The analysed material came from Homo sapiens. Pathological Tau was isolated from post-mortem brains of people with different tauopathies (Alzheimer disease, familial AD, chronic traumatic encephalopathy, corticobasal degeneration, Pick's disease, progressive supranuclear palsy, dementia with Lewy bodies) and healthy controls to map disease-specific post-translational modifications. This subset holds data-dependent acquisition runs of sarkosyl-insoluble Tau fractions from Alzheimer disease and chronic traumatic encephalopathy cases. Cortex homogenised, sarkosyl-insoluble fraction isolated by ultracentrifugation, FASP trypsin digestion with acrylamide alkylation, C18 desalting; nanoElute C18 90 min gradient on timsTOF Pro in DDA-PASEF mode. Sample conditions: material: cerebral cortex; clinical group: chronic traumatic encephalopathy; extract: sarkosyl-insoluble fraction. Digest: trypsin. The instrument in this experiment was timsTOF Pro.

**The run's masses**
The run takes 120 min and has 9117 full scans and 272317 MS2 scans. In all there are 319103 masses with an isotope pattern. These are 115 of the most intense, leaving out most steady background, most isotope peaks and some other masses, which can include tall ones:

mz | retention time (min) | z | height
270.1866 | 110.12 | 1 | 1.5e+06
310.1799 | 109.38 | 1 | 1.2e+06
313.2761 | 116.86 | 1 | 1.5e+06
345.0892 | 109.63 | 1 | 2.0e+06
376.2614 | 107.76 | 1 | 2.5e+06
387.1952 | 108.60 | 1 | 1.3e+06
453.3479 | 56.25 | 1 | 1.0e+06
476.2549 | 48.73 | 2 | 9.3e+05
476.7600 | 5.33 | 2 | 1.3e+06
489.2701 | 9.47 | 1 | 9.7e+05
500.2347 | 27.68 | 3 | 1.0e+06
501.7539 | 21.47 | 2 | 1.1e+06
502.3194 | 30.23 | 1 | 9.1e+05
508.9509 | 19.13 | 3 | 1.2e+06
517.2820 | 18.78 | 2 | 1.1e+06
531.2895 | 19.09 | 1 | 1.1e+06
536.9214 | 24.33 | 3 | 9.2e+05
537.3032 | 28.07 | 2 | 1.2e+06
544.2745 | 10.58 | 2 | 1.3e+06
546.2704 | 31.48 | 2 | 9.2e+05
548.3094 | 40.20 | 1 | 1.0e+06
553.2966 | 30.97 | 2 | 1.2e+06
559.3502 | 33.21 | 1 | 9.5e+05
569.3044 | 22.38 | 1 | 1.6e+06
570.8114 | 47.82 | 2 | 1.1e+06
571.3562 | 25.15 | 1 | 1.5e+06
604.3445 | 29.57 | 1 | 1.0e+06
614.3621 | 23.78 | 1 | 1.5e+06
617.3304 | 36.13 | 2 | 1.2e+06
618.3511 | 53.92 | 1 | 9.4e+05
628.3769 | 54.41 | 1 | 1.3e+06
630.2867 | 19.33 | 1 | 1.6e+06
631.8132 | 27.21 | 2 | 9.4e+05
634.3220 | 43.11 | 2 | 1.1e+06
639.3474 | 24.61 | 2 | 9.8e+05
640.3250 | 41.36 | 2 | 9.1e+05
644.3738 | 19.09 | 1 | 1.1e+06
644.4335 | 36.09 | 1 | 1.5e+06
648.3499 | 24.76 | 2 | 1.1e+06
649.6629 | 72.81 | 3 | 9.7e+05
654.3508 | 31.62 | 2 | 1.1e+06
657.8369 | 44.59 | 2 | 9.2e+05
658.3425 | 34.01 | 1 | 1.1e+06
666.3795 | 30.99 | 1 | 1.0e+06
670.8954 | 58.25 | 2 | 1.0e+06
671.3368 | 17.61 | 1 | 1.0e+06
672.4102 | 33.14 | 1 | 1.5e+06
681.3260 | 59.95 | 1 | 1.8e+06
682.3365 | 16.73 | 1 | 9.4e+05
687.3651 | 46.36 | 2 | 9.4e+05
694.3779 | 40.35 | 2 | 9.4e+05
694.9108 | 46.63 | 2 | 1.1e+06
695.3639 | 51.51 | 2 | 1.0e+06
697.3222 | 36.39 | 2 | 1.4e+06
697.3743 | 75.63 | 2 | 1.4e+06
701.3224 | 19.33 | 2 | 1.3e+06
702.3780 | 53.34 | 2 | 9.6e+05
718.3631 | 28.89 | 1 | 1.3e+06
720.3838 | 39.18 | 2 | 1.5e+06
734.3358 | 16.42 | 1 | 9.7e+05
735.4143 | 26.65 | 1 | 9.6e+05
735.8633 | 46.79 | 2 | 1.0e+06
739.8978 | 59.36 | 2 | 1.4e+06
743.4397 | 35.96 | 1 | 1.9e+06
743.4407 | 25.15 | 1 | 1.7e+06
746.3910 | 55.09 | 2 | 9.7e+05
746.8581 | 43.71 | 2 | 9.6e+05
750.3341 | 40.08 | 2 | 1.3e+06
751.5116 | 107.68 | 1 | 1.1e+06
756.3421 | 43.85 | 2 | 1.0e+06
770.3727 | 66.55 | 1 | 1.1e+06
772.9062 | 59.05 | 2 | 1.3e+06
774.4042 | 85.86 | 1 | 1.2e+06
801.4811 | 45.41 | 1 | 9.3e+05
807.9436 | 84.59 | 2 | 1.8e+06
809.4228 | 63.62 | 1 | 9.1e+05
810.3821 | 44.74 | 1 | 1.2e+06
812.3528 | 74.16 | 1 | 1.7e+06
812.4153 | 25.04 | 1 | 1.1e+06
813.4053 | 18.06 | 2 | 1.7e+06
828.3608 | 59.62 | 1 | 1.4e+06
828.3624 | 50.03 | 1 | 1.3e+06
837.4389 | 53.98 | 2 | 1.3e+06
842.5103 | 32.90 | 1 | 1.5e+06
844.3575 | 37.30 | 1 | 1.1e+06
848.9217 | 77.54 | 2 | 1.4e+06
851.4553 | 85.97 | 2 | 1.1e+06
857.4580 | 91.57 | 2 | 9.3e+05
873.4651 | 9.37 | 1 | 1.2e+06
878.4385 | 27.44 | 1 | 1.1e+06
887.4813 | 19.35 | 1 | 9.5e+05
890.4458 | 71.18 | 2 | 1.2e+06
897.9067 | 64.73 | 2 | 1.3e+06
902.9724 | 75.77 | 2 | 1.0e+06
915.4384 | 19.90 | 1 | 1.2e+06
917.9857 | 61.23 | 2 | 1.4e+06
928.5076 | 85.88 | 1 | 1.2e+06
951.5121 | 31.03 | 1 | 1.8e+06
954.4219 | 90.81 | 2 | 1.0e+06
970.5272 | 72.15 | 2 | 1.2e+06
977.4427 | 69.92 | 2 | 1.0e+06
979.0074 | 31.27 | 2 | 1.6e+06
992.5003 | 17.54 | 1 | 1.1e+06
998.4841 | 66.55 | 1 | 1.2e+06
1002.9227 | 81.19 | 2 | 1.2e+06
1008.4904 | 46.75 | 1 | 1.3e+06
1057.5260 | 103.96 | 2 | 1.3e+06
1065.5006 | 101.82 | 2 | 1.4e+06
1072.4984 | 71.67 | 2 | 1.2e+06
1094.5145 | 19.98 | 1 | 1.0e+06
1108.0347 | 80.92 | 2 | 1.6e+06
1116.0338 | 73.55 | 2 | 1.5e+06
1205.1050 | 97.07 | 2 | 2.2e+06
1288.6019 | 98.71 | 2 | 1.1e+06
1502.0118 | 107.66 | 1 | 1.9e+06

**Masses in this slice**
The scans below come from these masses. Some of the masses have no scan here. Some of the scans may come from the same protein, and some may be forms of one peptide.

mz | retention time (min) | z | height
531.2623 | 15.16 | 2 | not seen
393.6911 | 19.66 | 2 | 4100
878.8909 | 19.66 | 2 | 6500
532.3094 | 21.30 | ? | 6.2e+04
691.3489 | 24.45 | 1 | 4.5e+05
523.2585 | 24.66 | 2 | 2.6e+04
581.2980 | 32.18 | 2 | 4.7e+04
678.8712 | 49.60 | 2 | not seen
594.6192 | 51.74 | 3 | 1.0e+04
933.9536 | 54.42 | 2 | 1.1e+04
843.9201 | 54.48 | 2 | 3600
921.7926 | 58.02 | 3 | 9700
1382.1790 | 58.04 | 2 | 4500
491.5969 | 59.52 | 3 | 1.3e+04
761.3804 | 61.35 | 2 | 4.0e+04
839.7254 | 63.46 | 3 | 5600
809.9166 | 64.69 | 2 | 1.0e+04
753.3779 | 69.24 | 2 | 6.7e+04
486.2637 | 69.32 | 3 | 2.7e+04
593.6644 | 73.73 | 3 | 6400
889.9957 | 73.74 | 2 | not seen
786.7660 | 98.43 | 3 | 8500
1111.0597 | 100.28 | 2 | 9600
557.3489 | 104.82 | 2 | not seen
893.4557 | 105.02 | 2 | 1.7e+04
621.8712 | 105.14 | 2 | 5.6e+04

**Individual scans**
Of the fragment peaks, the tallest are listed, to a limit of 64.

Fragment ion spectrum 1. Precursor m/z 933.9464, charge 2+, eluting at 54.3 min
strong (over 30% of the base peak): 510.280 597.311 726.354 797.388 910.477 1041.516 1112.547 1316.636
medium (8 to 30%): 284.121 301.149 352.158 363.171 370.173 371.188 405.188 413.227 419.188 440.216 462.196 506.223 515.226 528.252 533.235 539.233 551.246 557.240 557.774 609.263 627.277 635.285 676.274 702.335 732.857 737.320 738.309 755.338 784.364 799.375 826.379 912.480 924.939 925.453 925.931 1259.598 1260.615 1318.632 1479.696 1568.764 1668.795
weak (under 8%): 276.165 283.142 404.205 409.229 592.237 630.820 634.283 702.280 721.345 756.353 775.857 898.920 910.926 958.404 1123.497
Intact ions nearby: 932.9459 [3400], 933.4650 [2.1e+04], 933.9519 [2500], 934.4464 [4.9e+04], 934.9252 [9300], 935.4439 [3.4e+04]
Match: AQTSYGFAMLAESPHTR
Confidence in the match: high, 99%
Lower-ranked matches: nothing close
Fragment matches: 276.17 y(2), 413.23 y(3), 510.28 y(4), 597.31 y(5), 726.35 y(6), 797.39 y(7), 910.48 y(8), 1041.52 y(9), 1112.55 y(10), 1259.60 y(11), 1316.64 y(12), 1479.70 y(13), 301.15 b(3), 551.25 b(5), 755.34 b(7), 826.38 b(8), 283.14 b(3)-18, 284.12 b(3)-17, 370.17 b(4)-18, 533.24 b(5)-18, 737.32 b(7)-18, 738.31 b(7)-17, 924.94 precursor-18^2

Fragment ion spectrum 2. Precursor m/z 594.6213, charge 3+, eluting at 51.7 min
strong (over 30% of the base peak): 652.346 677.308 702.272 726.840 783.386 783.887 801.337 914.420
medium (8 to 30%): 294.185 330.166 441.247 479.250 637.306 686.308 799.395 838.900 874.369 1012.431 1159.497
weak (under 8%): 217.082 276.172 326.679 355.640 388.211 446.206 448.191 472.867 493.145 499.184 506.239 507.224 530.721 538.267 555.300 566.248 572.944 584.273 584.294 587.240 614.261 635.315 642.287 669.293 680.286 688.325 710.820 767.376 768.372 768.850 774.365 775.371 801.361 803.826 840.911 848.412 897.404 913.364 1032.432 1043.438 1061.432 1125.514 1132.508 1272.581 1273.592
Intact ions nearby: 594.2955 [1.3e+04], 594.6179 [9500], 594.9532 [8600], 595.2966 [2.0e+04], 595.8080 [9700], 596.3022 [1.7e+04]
Match: SELVADREDDPNFFK
Confidence in the match: high, 99%
Lower-ranked matches: nothing close
Fragment matches: 294.19 y(2), 441.25 y(3), 555.30 y(4), 652.35 y(5), 326.68 y(5)^2, 767.38 y(6), 584.27 y(9)^2, 677.31 y(11)^2, 726.84 y(12)^2, 783.39 y(13)^2, 217.08 b(2), 330.17 b(3), 276.17 y(2)-18, 538.27 y(4)-17, 635.32 y(5)-17, 774.37 y(13)-18^2, 838.90 y(14)-18^2, 506.24 int(PNFF), 783.89 y(13)^2 M+1

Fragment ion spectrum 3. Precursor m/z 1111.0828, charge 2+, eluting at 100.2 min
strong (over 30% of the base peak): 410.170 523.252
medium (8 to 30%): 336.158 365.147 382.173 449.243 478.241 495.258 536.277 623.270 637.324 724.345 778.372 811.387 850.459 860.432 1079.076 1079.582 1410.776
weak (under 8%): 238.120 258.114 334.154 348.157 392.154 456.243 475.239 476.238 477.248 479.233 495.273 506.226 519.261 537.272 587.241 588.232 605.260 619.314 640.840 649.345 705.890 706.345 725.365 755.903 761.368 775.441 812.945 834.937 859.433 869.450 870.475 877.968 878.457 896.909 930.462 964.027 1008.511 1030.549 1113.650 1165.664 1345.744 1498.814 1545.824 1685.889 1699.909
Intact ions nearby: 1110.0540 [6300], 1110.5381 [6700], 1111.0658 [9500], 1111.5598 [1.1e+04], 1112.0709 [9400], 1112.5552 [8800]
Match: [Gln->pyro-Glu]-QPSNLPGTVAVHILSSTSLM[Oxidation]AV
Confidence in the match: fairly high, 90%
Lower-ranked matches: nothing close
Fragment matches: 336.16 y(3), 449.24 y(4), 536.28 y(5), 637.32 y(6), 724.35 y(7), 811.39 y(8), 410.17 b(4), 523.25 b(5), 778.37 b(8), 649.35 b(13)^2, 1410.78 b(14), 705.89 b(14)^2, 1685.89 b(17), 619.31 y(6)-18, 706.35 y(7)-18, 392.15 b(4)-18, 506.23 b(5)-17, 859.43 b(9)-18, 930.46 b(10)-18, 640.84 b(13)-17^2, 834.94 b(17)-17^2, 877.97 b(18)-18^2, 878.46 b(18)-17^2, 1008.51 b(20)-17^2, 382.17 a(4), 495.26 a(5), 1079.08 precursor-64^2, 348.16 int(SLM[Oxidation]), 1079.58 precursor-64^2 M+1

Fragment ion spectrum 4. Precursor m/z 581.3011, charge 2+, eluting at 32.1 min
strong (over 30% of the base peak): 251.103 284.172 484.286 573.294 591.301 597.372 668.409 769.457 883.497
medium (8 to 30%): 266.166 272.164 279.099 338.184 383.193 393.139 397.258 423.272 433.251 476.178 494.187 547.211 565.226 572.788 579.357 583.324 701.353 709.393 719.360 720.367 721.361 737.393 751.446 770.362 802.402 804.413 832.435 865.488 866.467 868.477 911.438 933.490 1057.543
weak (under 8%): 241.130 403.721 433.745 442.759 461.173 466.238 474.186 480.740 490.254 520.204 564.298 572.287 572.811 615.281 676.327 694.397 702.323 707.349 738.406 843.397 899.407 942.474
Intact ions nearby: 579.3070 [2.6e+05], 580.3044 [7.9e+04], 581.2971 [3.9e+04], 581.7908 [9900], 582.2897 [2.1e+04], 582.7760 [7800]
Match: DYNTALSLHK
Confidence in the match: high, 99%
Lower-ranked matches: nothing close
Fragment matches: 284.17 y(2), 397.26 y(3), 484.29 y(4), 597.37 y(5), 668.41 y(6), 769.46 y(7), 883.50 y(8), 279.10 b(2), 393.14 b(3), 494.19 b(4), 565.23 b(5), 579.36 y(5)-18, 751.45 y(7)-18, 865.49 y(8)-18, 866.47 y(8)-17, 433.25 y(8)-18^2, 433.75 y(8)-17^2, 476.18 b(4)-18, 547.21 b(5)-18, 251.10 a(2), 572.29 precursor-18^2, 572.79 precursor-17^2, 338.18 int(SLH)

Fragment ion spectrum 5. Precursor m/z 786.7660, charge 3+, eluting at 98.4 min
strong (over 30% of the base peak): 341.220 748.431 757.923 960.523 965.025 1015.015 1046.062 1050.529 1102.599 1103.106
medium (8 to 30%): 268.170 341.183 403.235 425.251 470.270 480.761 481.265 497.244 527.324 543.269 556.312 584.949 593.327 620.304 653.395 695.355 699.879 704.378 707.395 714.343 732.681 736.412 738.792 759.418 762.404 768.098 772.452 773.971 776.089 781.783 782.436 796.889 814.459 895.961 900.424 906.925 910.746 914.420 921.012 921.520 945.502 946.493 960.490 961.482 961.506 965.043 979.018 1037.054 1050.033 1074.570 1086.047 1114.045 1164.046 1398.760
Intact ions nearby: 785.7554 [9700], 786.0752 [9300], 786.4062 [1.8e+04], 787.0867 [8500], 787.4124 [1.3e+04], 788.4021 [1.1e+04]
Match: GPLYSNVLTPDKIPDFFIPPK
Confidence in the match: fairly high, 90%
Lower-ranked matches: nothing close
Fragment matches: 341.22 y(3), 748.43 y(6), 960.52 y(8), 480.76 y(8)^2, 707.40 y(12)^2, 757.92 y(13)^2, 814.46 y(14)^2, 921.01 y(16)^2, 1046.06 y(18)^2, 1102.60 y(19)^2, 268.17 b(3), 945.50 b(9), 1398.76 b(13), 699.88 b(13)^2, 1037.05 y(18)-18^2, 714.34 b(7)-17, 341.18 int(PDK), 620.30 int(PDFFI), 481.27 y(8)^2 M+1, 921.52 y(16)^2 M+1, 1103.11 y(19)^2 M+1

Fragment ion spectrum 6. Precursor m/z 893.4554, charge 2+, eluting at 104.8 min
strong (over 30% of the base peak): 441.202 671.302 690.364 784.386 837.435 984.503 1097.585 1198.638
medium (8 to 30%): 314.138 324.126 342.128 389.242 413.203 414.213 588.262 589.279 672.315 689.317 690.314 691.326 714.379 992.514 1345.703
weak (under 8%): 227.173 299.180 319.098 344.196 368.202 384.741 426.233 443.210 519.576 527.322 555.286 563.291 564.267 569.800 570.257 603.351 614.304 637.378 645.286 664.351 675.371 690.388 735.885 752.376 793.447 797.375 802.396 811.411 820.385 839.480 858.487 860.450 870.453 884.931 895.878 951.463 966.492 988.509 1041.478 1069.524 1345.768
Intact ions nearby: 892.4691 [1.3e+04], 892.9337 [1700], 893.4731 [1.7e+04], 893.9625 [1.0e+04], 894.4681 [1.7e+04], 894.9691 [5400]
Match: [Gln->pyro-Glu]-QTEVFTLFFSDVLEK
Confidence in the match: high, 99%
Lower-ranked matches: nothing close
Fragment matches: 389.24 y(3), 690.36 y(6), 837.44 y(7), 984.50 y(8), 1097.59 y(9), 1198.64 y(10), 1345.70 y(11), 342.13 b(3), 441.20 b(4), 588.26 b(5), 689.32 b(6), 802.40 b(7), 966.49 y(8)-18, 664.35 y(11)-18^2, 714.38 y(12)-17^2, 570.26 b(5)-18, 671.30 b(6)-18, 784.39 b(7)-18, 314.14 a(3), 413.20 a(4), 884.93 precursor-17^2

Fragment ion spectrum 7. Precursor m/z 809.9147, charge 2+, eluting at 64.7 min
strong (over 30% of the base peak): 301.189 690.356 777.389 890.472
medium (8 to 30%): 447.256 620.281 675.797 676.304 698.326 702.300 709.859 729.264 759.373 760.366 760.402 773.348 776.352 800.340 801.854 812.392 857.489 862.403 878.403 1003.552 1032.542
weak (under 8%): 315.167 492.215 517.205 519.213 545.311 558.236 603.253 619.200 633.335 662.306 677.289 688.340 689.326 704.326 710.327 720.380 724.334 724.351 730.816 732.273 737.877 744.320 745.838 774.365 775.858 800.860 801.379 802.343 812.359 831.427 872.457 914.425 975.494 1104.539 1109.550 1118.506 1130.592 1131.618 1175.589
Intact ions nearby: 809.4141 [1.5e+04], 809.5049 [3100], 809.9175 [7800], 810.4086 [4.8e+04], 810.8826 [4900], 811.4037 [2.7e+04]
Match: SINC[Propionamide]C[Propionamide]VGLC[Propionamide]LVPGK
Confidence in the match: fairly high, 90%
Lower-ranked matches: nothing close
Fragment matches: 301.19 y(3), 857.49 y(8), 1130.59 y(10), 709.86 y(12)^2, 315.17 b(3), 744.32 b(6)-18, 914.43 b(8)-18

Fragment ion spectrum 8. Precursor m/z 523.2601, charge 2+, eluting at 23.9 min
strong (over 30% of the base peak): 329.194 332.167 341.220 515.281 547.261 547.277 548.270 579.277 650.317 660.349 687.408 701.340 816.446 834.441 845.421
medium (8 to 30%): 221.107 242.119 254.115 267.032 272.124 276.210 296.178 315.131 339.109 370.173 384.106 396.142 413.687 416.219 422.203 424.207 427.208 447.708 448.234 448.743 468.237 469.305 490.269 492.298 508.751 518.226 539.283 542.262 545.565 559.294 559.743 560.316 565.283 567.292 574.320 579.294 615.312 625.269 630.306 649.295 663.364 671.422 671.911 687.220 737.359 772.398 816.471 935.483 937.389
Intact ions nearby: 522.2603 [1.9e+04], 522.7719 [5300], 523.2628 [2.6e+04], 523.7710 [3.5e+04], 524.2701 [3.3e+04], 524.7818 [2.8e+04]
Match: EAGGALMSPGR
Confidence in the match: fairly high, 90%
Lower-ranked matches: nothing close
Fragment matches: 329.19 y(3), 416.22 y(4), 547.26 y(5), 660.35 y(6), 845.42 y(9), 315.13 b(4)

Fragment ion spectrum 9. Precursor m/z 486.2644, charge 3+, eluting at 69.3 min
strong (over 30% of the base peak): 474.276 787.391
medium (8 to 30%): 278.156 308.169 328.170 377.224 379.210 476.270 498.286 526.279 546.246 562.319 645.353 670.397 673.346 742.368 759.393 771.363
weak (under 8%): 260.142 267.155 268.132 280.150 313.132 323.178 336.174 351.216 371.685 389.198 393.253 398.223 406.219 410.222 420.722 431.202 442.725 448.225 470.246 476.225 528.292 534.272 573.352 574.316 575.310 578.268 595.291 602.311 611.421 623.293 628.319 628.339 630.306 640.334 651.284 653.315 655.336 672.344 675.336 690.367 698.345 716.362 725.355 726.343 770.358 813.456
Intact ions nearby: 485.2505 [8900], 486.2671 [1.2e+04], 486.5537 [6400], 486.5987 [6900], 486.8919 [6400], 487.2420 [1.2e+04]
Match: AGLHFFNPVPVMK
Confidence in the match: high, 99%
Lower-ranked matches: nothing close
Fragment matches: 278.16 y(2), 377.22 y(3), 474.28 y(4), 670.40 y(6), 379.21 b(4), 526.28 b(5), 673.35 b(6), 787.39 b(7), 442.73 b(8)^2, 260.14 y(2)-18, 655.34 b(6)-18, 328.17 b(6)-18^2, 770.36 b(7)-17, 351.22 a(4), 498.29 a(5), 645.35 a(6), 759.39 a(7), 393.25 int(PVPV), 546.25 int(HFFN)

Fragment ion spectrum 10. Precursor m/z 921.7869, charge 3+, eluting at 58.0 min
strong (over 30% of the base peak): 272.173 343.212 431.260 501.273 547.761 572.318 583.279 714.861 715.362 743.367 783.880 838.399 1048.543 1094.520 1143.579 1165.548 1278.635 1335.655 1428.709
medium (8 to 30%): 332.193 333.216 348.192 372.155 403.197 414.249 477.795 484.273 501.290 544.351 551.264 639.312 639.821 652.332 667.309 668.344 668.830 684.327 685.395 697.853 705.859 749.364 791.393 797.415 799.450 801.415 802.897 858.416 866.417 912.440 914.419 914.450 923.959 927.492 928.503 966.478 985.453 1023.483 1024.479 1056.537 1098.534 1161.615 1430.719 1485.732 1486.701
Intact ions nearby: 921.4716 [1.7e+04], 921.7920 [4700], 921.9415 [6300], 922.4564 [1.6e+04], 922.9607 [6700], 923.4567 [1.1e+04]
Match: LPSGPAEGEGQAALGPSTSEQNLASAAPR
Confidence in the match: high, 99%
Lower-ranked matches: nothing close
Fragment matches: 272.17 y(2), 343.21 y(3), 414.25 y(4), 501.27 y(5), 572.32 y(6), 685.40 y(7), 799.45 y(8), 927.49 y(9), 1056.54 y(10), 1143.58 y(11), 1428.71 y(14), 714.86 y(14)^2, 1485.73 y(15), 743.37 y(15)^2, 652.33 b(7), 838.40 b(9), 1023.48 b(11), 1094.52 b(12), 1165.55 b(13), 1278.64 b(14), 1335.66 b(15), 705.86 y(14)-18^2, 791.39 y(16)-17^2, 372.16 int(EQN), 715.36 y(14)^2 M+1, 928.50 y(9) M+1
Likely also present: YLAGC[Propionamide]GLQSC[Propionamide]QMLVSK, charge 2, m/z 921.96; its peaks: 333.22 y(3), 348.19 b(3), 749.36 b(7), 966.48 y(8)

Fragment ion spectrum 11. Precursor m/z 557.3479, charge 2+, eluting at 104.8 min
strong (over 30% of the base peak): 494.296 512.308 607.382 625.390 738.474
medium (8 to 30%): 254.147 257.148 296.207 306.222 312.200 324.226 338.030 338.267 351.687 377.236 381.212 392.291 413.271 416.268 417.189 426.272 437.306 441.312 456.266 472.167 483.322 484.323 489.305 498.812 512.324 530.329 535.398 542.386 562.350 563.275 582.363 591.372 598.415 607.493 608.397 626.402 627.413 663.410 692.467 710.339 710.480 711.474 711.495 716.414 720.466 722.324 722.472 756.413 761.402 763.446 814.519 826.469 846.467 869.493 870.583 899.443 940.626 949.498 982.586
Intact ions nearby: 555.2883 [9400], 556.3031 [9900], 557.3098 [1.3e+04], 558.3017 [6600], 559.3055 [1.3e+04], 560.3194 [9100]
Match: LPLTSLLPFL
Confidence in the match: fairly high, 95%
Lower-ranked matches: nothing close
Fragment matches: 489.31 y(4), 324.23 b(3), 512.31 b(5), 625.39 b(6), 738.47 b(7), 982.59 b(9), 494.30 b(5)-18, 607.38 b(6)-18, 720.47 b(7)-18, 710.48 a(7)

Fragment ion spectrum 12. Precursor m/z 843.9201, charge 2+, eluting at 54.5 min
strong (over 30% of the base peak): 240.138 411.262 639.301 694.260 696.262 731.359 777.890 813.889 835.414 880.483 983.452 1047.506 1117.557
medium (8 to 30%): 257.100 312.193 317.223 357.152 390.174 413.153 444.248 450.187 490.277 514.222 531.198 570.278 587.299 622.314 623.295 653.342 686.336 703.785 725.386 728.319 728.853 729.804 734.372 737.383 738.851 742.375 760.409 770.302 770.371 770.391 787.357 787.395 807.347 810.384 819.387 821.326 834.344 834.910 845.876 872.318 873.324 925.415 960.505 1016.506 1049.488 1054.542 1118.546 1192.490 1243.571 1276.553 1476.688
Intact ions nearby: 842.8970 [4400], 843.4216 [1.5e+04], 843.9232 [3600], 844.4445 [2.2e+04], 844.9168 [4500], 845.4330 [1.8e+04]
Match: LPTVNNQLIYC[Propionamide]HSN
Confidence in the match: high, 99%
Lower-ranked matches: nothing close
Fragment matches: 357.15 y(3), 531.20 y(4), 694.26 y(5), 807.35 y(6), 1476.69 y(12), 738.85 y(12)^2, 312.19 b(3), 411.26 b(4), 880.48 b(8), 734.37 b(12)^2, 777.89 b(13)^2, 622.31 b(6)-17, 834.91 precursor-18^2, 835.41 precursor-17^2

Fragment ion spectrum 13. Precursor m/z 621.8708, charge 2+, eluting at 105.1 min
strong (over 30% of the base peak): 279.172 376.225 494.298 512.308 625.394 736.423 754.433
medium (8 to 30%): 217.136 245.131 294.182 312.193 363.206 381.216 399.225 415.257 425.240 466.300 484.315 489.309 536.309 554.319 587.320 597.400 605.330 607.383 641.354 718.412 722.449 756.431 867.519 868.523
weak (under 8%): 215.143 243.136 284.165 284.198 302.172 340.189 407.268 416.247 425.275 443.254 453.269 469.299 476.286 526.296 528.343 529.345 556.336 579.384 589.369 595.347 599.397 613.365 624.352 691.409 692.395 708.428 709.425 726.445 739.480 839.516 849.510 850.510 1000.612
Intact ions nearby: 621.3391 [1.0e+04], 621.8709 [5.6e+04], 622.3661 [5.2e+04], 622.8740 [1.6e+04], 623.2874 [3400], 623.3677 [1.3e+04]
Compared with scan 11, the neutral mass is about 129.05 Da heavier. The peaks in common include that scan's y(4). Moved by the same mass: scan 11's b(3) to 453.27 (b(4) here), b(5) to 641.35 (b(6) here), b(6) to 754.43 (b(7) here), b(7) to 867.52 (b(8) here).
Match: ELPLTSLLPFL
Confidence in the match: high, 99%
Lower-ranked matches: nothing close
Fragment matches: 279.17 y(2), 376.23 y(3), 489.31 y(4), 1000.61 y(9), 243.14 b(2), 340.19 b(3), 453.27 b(4), 554.32 b(5), 641.35 b(6), 754.43 b(7), 867.52 b(8), 536.31 b(5)-18, 736.42 b(7)-18, 849.51 b(8)-18, 215.14 a(2), 312.19 a(3), 425.28 a(4), 726.45 a(7), 613.37 precursor-17^2, 302.17 int(LTS), 399.23 int(PLTS), 415.26 int(LTSL), 512.31 int(PLTSL), 625.39 int(PLTSLL), 850.51 b(8)-18 M+1

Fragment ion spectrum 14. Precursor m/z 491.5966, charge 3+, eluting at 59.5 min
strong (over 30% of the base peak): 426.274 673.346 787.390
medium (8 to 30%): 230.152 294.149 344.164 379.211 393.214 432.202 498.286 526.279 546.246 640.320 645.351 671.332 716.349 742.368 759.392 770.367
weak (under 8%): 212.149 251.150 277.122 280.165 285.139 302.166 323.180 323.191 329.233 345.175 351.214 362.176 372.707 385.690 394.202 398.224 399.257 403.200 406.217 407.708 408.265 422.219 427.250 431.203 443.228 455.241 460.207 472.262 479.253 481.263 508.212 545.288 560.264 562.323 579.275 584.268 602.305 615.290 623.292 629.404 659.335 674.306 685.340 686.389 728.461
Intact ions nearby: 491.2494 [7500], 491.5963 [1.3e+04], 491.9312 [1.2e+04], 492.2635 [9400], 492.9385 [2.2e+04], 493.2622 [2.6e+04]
Against scan 9, the neutral mass is about 16.00 Da heavier. Shared peaks include scan 9's b(4), b(5), b(6) and b(7). Shifted by that mass: scan 9's y(2) to 294.15, y(3) to 393.21, y(6) to 686.39.
Match: AGLHFFNPVPVM[Oxidation]K
Confidence in the match: high, 99%
Lower-ranked matches: nothing close
Fragment matches: 294.15 y(2), 393.21 y(3), 686.39 y(6), 379.21 b(4), 526.28 b(5), 673.35 b(6), 787.39 b(7), 394.20 b(7)^2, 230.15 y(2)-64, 277.12 y(2)-17, 426.27 y(4)-64, 472.26 y(4)-18, 770.37 b(7)-17, 385.69 b(7)-17^2, 351.21 a(4), 498.29 a(5), 645.35 a(6), 759.39 a(7), 344.16 int(PVM[Oxidation]), 432.20 int(HFF), 455.24 int(GLHF), 545.29 int(LHFF), 546.25 int(HFFN)

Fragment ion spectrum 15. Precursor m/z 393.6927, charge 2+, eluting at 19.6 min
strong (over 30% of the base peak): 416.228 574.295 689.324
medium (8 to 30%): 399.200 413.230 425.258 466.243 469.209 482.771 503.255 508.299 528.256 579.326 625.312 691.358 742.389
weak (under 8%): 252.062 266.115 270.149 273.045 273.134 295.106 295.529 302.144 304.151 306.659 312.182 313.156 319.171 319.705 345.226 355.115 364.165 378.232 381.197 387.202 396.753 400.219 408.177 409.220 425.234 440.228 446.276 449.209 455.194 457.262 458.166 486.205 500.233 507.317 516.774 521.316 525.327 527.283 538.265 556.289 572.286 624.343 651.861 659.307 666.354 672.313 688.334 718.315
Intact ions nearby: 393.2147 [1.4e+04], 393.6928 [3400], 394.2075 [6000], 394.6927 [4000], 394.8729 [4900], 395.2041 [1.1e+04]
Match: PDASPGSR
Confidence in the match: high, 99%
Lower-ranked matches: nothing close
Fragment matches: 319.17 y(3), 416.23 y(4), 503.26 y(5), 574.30 y(6), 689.32 y(7), 302.14 y(3)-17, 399.20 y(4)-17, 556.29 y(6)-18, 266.12 b(3)-18

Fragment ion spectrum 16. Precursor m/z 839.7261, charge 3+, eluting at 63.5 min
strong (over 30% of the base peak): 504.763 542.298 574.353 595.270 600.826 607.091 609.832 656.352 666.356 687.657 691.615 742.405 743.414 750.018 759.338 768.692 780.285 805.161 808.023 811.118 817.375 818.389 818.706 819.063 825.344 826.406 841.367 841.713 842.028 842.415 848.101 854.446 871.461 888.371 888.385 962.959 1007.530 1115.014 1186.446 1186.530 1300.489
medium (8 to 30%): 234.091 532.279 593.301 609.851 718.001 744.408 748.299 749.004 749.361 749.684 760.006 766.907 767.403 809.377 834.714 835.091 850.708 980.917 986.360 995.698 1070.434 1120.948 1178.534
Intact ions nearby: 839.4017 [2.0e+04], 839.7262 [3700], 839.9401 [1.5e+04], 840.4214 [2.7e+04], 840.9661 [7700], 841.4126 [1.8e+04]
Match: VDGWHEM[Oxidation]DAENPLHQPSPSLNK
Confidence in the match: medium, 75%
Lower-ranked matches: nothing close
Fragment matches: 742.41 y(7), 1007.53 y(9), 666.36 y(12)^2, 595.27 b(5), 986.36 b(8), 1186.45 b(10), 1300.49 b(11), 888.37 b(15)^2, 600.83 y(11)-17^2, 1115.01 y(19)-17^2, 818.39 precursor-64^3

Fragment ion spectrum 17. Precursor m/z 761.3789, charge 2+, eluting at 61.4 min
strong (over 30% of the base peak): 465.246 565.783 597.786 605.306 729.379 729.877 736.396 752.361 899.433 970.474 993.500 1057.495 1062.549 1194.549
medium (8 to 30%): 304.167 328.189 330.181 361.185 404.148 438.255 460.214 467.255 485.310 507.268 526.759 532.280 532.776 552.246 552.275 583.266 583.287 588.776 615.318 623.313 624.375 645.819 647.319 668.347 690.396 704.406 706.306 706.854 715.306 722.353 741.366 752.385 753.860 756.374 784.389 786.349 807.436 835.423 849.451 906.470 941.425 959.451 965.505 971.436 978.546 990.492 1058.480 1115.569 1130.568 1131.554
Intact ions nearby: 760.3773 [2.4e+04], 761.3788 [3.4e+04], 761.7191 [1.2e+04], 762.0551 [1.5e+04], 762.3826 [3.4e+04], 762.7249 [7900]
Match: DIVHSALAYTM[Oxidation]ER
Confidence in the match: high, 99%
Lower-ranked matches: nothing close
Fragment matches: 304.17 y(2), 552.25 y(4), 715.31 y(5), 786.35 y(6), 899.43 y(7), 970.47 y(8), 1057.50 y(9), 1194.55 y(10), 597.79 y(10)^2, 647.32 y(11)^2, 328.19 b(3), 465.25 b(4), 552.28 b(5), 623.31 b(6), 736.40 b(7), 807.44 b(8), 722.35 y(6)-64, 906.47 y(8)-64, 993.50 y(9)-64, 1130.57 y(10)-64, 565.78 y(10)-64^2, 588.78 y(10)-18^2, 615.32 y(11)-64^2, 605.31 b(6)-18, 729.38 precursor-64^2, 752.36 precursor-18^2, 729.88 precursor-64^2 M+1

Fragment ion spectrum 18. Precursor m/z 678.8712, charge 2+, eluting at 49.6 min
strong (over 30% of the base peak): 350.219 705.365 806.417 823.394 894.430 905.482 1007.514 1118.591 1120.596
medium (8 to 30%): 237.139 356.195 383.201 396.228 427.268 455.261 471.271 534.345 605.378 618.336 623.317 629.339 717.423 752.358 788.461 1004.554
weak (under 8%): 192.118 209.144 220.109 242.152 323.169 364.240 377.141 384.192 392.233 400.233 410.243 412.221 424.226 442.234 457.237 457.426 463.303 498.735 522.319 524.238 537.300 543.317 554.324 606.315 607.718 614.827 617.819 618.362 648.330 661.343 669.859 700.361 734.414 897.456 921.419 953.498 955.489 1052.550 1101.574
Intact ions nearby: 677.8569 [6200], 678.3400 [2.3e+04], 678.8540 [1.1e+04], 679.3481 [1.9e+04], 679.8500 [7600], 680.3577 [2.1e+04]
Match: VHLLAAEGLYDR
Confidence in the match: high, 99%
Lower-ranked matches: nothing close
Fragment matches: 623.32 y(5), 752.36 y(6), 823.39 y(7), 894.43 y(8), 1007.51 y(9), 1120.60 y(10), 629.34 y(11)^2, 237.14 b(2), 350.22 b(3), 463.30 b(4), 534.35 b(5), 605.38 b(6), 734.41 b(7), 396.23 b(8)^2, 669.86 precursor-18^2

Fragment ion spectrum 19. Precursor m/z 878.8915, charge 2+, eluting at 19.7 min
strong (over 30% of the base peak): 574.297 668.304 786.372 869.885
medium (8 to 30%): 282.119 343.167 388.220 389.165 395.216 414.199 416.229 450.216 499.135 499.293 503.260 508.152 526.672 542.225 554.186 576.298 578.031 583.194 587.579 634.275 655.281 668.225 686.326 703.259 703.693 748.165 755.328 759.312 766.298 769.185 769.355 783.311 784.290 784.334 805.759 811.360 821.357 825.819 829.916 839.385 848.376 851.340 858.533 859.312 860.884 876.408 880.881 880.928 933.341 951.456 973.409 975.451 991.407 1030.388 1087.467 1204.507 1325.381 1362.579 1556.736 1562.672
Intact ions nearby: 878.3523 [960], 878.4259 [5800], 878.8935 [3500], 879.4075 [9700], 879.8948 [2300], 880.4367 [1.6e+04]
Against scan 15, this peptide measures about 970.40 Da heavier. The two peak together, so the shorter may have broken off the longer in the ion source. Shared peaks include that scan's y(4), y(5) and y(6).
Match: HGSLSADDSTPDASPGSR
Confidence in the match: high, 99%
Lower-ranked matches: nothing close
Fragment matches: 416.23 y(4), 503.26 y(5), 574.30 y(6), 786.37 y(8), 1204.51 y(12), 1362.58 y(14), 1562.67 y(16), 282.12 b(3), 668.30 b(7), 783.31 b(8), 769.36 y(8)-17, 755.33 a(8), 869.89 precursor-18^2

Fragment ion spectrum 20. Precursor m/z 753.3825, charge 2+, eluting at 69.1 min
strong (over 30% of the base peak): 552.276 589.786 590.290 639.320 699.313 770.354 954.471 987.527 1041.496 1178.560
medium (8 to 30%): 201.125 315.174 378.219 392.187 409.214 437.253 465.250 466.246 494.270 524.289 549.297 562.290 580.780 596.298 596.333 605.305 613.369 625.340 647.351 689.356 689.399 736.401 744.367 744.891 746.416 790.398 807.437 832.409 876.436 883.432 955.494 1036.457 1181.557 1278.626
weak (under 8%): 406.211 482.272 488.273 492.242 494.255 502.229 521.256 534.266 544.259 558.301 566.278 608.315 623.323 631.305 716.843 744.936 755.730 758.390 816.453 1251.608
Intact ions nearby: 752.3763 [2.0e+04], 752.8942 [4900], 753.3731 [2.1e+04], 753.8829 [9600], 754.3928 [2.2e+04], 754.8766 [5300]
Relative to scan 17, this peptide measures about 15.99 Da lighter. Shared peaks include that scan's b(4), b(5), b(6), b(7) and b(8). Shifted by that mass: that scan's y(5) to 699.31, y(6) to 770.35, y(7) to 883.43, y(8) to 954.47, y(9) to 1041.50.
Match: DIVHSALAYTMER
Confidence in the match: high, 99%
Lower-ranked matches: nothing close
Fragment matches: 699.31 y(5), 770.35 y(6), 883.43 y(7), 954.47 y(8), 1041.50 y(9), 521.26 y(9)^2, 1178.56 y(10), 589.79 y(10)^2, 639.32 y(11)^2, 465.25 b(4), 552.28 b(5), 623.32 b(6), 736.40 b(7), 807.44 b(8), 580.78 y(10)-18^2, 534.27 b(5)-18, 605.31 b(6)-18, 201.13 a(2), 437.25 a(4), 744.37 precursor-18^2, 590.29 y(10)^2 M+1

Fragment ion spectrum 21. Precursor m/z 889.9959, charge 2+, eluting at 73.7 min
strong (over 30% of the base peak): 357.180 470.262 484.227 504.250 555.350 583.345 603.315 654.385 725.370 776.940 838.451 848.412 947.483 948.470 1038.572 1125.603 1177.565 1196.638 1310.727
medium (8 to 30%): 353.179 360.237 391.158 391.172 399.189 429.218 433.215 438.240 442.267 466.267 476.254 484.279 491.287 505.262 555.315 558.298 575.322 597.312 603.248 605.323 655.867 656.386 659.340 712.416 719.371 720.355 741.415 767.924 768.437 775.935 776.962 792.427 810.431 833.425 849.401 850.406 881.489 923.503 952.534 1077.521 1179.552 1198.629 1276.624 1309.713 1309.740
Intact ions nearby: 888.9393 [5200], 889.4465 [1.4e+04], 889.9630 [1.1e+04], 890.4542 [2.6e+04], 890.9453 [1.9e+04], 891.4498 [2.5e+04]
Match: VEQLLASSLLQLDHGR
Confidence in the match: high, 99%
Lower-ranked matches: nothing close
Fragment matches: 484.23 y(4), 597.31 y(5), 725.37 y(6), 838.45 y(7), 1038.57 y(9), 1125.60 y(10), 1196.64 y(11), 1309.71 y(12), 775.94 y(14)^2, 357.18 b(3), 470.26 b(4), 583.35 b(5), 654.39 b(6), 741.42 b(7), 810.43 b(8)-18, 442.27 a(4), 555.35 a(5), 881.49 precursor-17^2, 484.28 int(EQLL)
Likely also present: GADFLVTEVENGGSLGSK, charge 2, m/z 890.44; its peaks: 504.25 b(5), 603.32 b(6), 605.32 y(7), 719.37 y(8), 848.41 y(9), 947.48 y(10), 1177.57 y(12)

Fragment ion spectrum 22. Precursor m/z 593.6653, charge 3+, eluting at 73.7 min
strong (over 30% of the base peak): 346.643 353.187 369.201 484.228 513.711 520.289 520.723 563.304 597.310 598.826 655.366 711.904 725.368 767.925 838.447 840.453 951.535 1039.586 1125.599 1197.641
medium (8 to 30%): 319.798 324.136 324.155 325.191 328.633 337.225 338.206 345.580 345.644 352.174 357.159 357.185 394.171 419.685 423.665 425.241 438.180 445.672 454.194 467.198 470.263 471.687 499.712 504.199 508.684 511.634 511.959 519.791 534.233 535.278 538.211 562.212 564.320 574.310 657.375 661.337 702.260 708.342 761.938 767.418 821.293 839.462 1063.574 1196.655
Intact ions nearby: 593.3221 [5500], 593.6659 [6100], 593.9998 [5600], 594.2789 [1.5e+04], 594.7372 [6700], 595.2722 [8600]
Same neutral mass as scan 21, in a different charge state and at about the same time. Shared peaks include that scan's b(4), y(4), y(5), y(6), y(7), y(10) and y(11).
Match: VEQLLASSLLQLDHGR
Confidence in the match: high, 99%
Lower-ranked matches: nothing close
Fragment matches: 369.20 y(3), 484.23 y(4), 597.31 y(5), 725.37 y(6), 838.45 y(7), 951.54 y(8), 519.79 y(9)^2, 1125.60 y(10), 563.30 y(10)^2, 1196.66 y(11), 598.83 y(11)^2, 655.37 y(12)^2, 711.90 y(13)^2, 840.45 y(15)^2, 470.26 b(4), 352.17 y(3)-17, 467.20 y(4)-17, 708.34 y(6)-17, 767.42 y(14)-17^2, 767.93 y(14)-17^2 M+1

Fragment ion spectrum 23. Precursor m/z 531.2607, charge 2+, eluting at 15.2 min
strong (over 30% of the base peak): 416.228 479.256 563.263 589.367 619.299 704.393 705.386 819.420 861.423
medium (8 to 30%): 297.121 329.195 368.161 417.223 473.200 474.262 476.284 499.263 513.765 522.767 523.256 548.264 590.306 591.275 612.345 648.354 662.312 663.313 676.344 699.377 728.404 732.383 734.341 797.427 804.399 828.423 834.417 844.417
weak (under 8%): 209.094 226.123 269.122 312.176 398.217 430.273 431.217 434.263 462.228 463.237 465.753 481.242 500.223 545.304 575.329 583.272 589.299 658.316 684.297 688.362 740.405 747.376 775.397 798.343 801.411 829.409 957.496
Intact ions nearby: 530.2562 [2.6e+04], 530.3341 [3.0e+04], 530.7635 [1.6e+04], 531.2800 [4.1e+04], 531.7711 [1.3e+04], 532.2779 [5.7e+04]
Relative to scan 8, this peptide measures about 16.00 Da heavier. The peaks in common include that scan's y(3) and y(4). Moved by the same mass: scan 8's y(5) to 563.26, y(6) to 676.34, y(9) to 861.42.
Match: EAGGALM[Oxidation]SPGR
Confidence in the match: high, 99%
Lower-ranked matches: nothing close
Fragment matches: 329.20 y(3), 416.23 y(4), 563.26 y(5), 676.34 y(6), 747.38 y(7), 804.40 y(8), 861.42 y(9), 431.22 y(9)^2, 398.22 y(4)-18, 499.26 y(5)-64, 612.35 y(6)-64, 740.41 y(8)-64, 797.43 y(9)-64, 297.12 b(4)-18, 368.16 b(5)-18, 481.24 b(6)-18
Likely also present: NKDDLTLSR, charge 2, m/z 531.29; its peaks: 473.20 b(4), 476.28 y(4), 589.37 y(5), 704.39 y(6), 819.42 y(7)

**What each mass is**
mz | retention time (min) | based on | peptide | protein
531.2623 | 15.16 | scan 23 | EAGGALM[Oxidation]SPGR | C2CD4C
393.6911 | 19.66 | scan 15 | PDASPGSR | C2CD4C
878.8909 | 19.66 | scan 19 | HGSLSADDSTPDASPGSR | C2CD4C
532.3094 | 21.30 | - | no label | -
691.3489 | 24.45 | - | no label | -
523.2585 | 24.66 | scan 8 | EAGGALMSPGR | C2CD4C
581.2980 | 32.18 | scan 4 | DYNTALSLHK | RBM12B
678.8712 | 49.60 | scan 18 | VHLLAAEGLYDR | C2CD4C
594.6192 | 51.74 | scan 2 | SELVADREDDPNFFK | GLUD2
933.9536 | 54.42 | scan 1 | AQTSYGFAMLAESPHTR | C2CD4C
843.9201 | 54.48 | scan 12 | LPTVNNQLIYC[Propionamide]HSN | CAPN5
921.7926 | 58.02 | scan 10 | LPSGPAEGEGQAALGPSTSEQNLASAAPR | C2CD4C
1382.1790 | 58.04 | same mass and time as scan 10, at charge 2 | LPSGPAEGEGQAALGPSTSEQNLASAAPR | C2CD4C
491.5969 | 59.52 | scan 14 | AGLHFFNPVPVM[Oxidation]K | HADH
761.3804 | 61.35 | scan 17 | DIVHSALAYTM[Oxidation]ER | GLUD2
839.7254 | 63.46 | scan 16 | VDGWHEM[Oxidation]DAENPLHQPSPSLNK (uncertain) | HADH, if the peptide is right
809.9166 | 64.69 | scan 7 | SINC[Propionamide]C[Propionamide]VGLC[Propionamide]LVPGK | C2CD4C
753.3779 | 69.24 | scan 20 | DIVHSALAYTMER | GLUD2
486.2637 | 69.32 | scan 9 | AGLHFFNPVPVMK | HADH
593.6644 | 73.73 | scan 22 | VEQLLASSLLQLDHGR | ARHGAP5
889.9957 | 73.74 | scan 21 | VEQLLASSLLQLDHGR | ARHGAP5
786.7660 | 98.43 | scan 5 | GPLYSNVLTPDKIPDFFIPPK | C2CD4C
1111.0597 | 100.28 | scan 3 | [Gln->pyro-Glu]-QPSNLPGTVAVHILSSTSLM[Oxidation]AV | CAPN5
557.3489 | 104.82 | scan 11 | LPLTSLLPFL | C2CD4C
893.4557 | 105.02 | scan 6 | [Gln->pyro-Glu]-QTEVFTLFFSDVLEK | ARHGAP5
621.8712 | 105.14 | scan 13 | ELPLTSLLPFL | C2CD4C

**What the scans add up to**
- Scans 1, 5, 7, 8, 10, 11, 13, 15, 18, 19 and 23: 10 peptides of C2 calcium-dependent domain-containing protein 4C (C2CD4C, Q8TF44). These scans cover residues 35-84, 144-160, 199-209, 260-277, 324-335, 341-354 and 411-421 of its 421 residues.
- Scans 2, 17 and 20: 2 peptides of Glutamate dehydrogenase 2, mitochondrial (GLUD2, P49448). These scans cover residues 54-68 and 504-516 of its 558 residues.
- Scans 3 and 12: 2 peptides of Calpain-5 (CAPN5, O15484). These scans cover residues 140-153 and 619-640 of its 640 residues.
- Scans 6, 21 and 22: 2 peptides of Rho GTPase-activating protein 5 (ARHGAP5, Q13017). These scans cover residues 568-583 and 927-941 of its 1502 residues.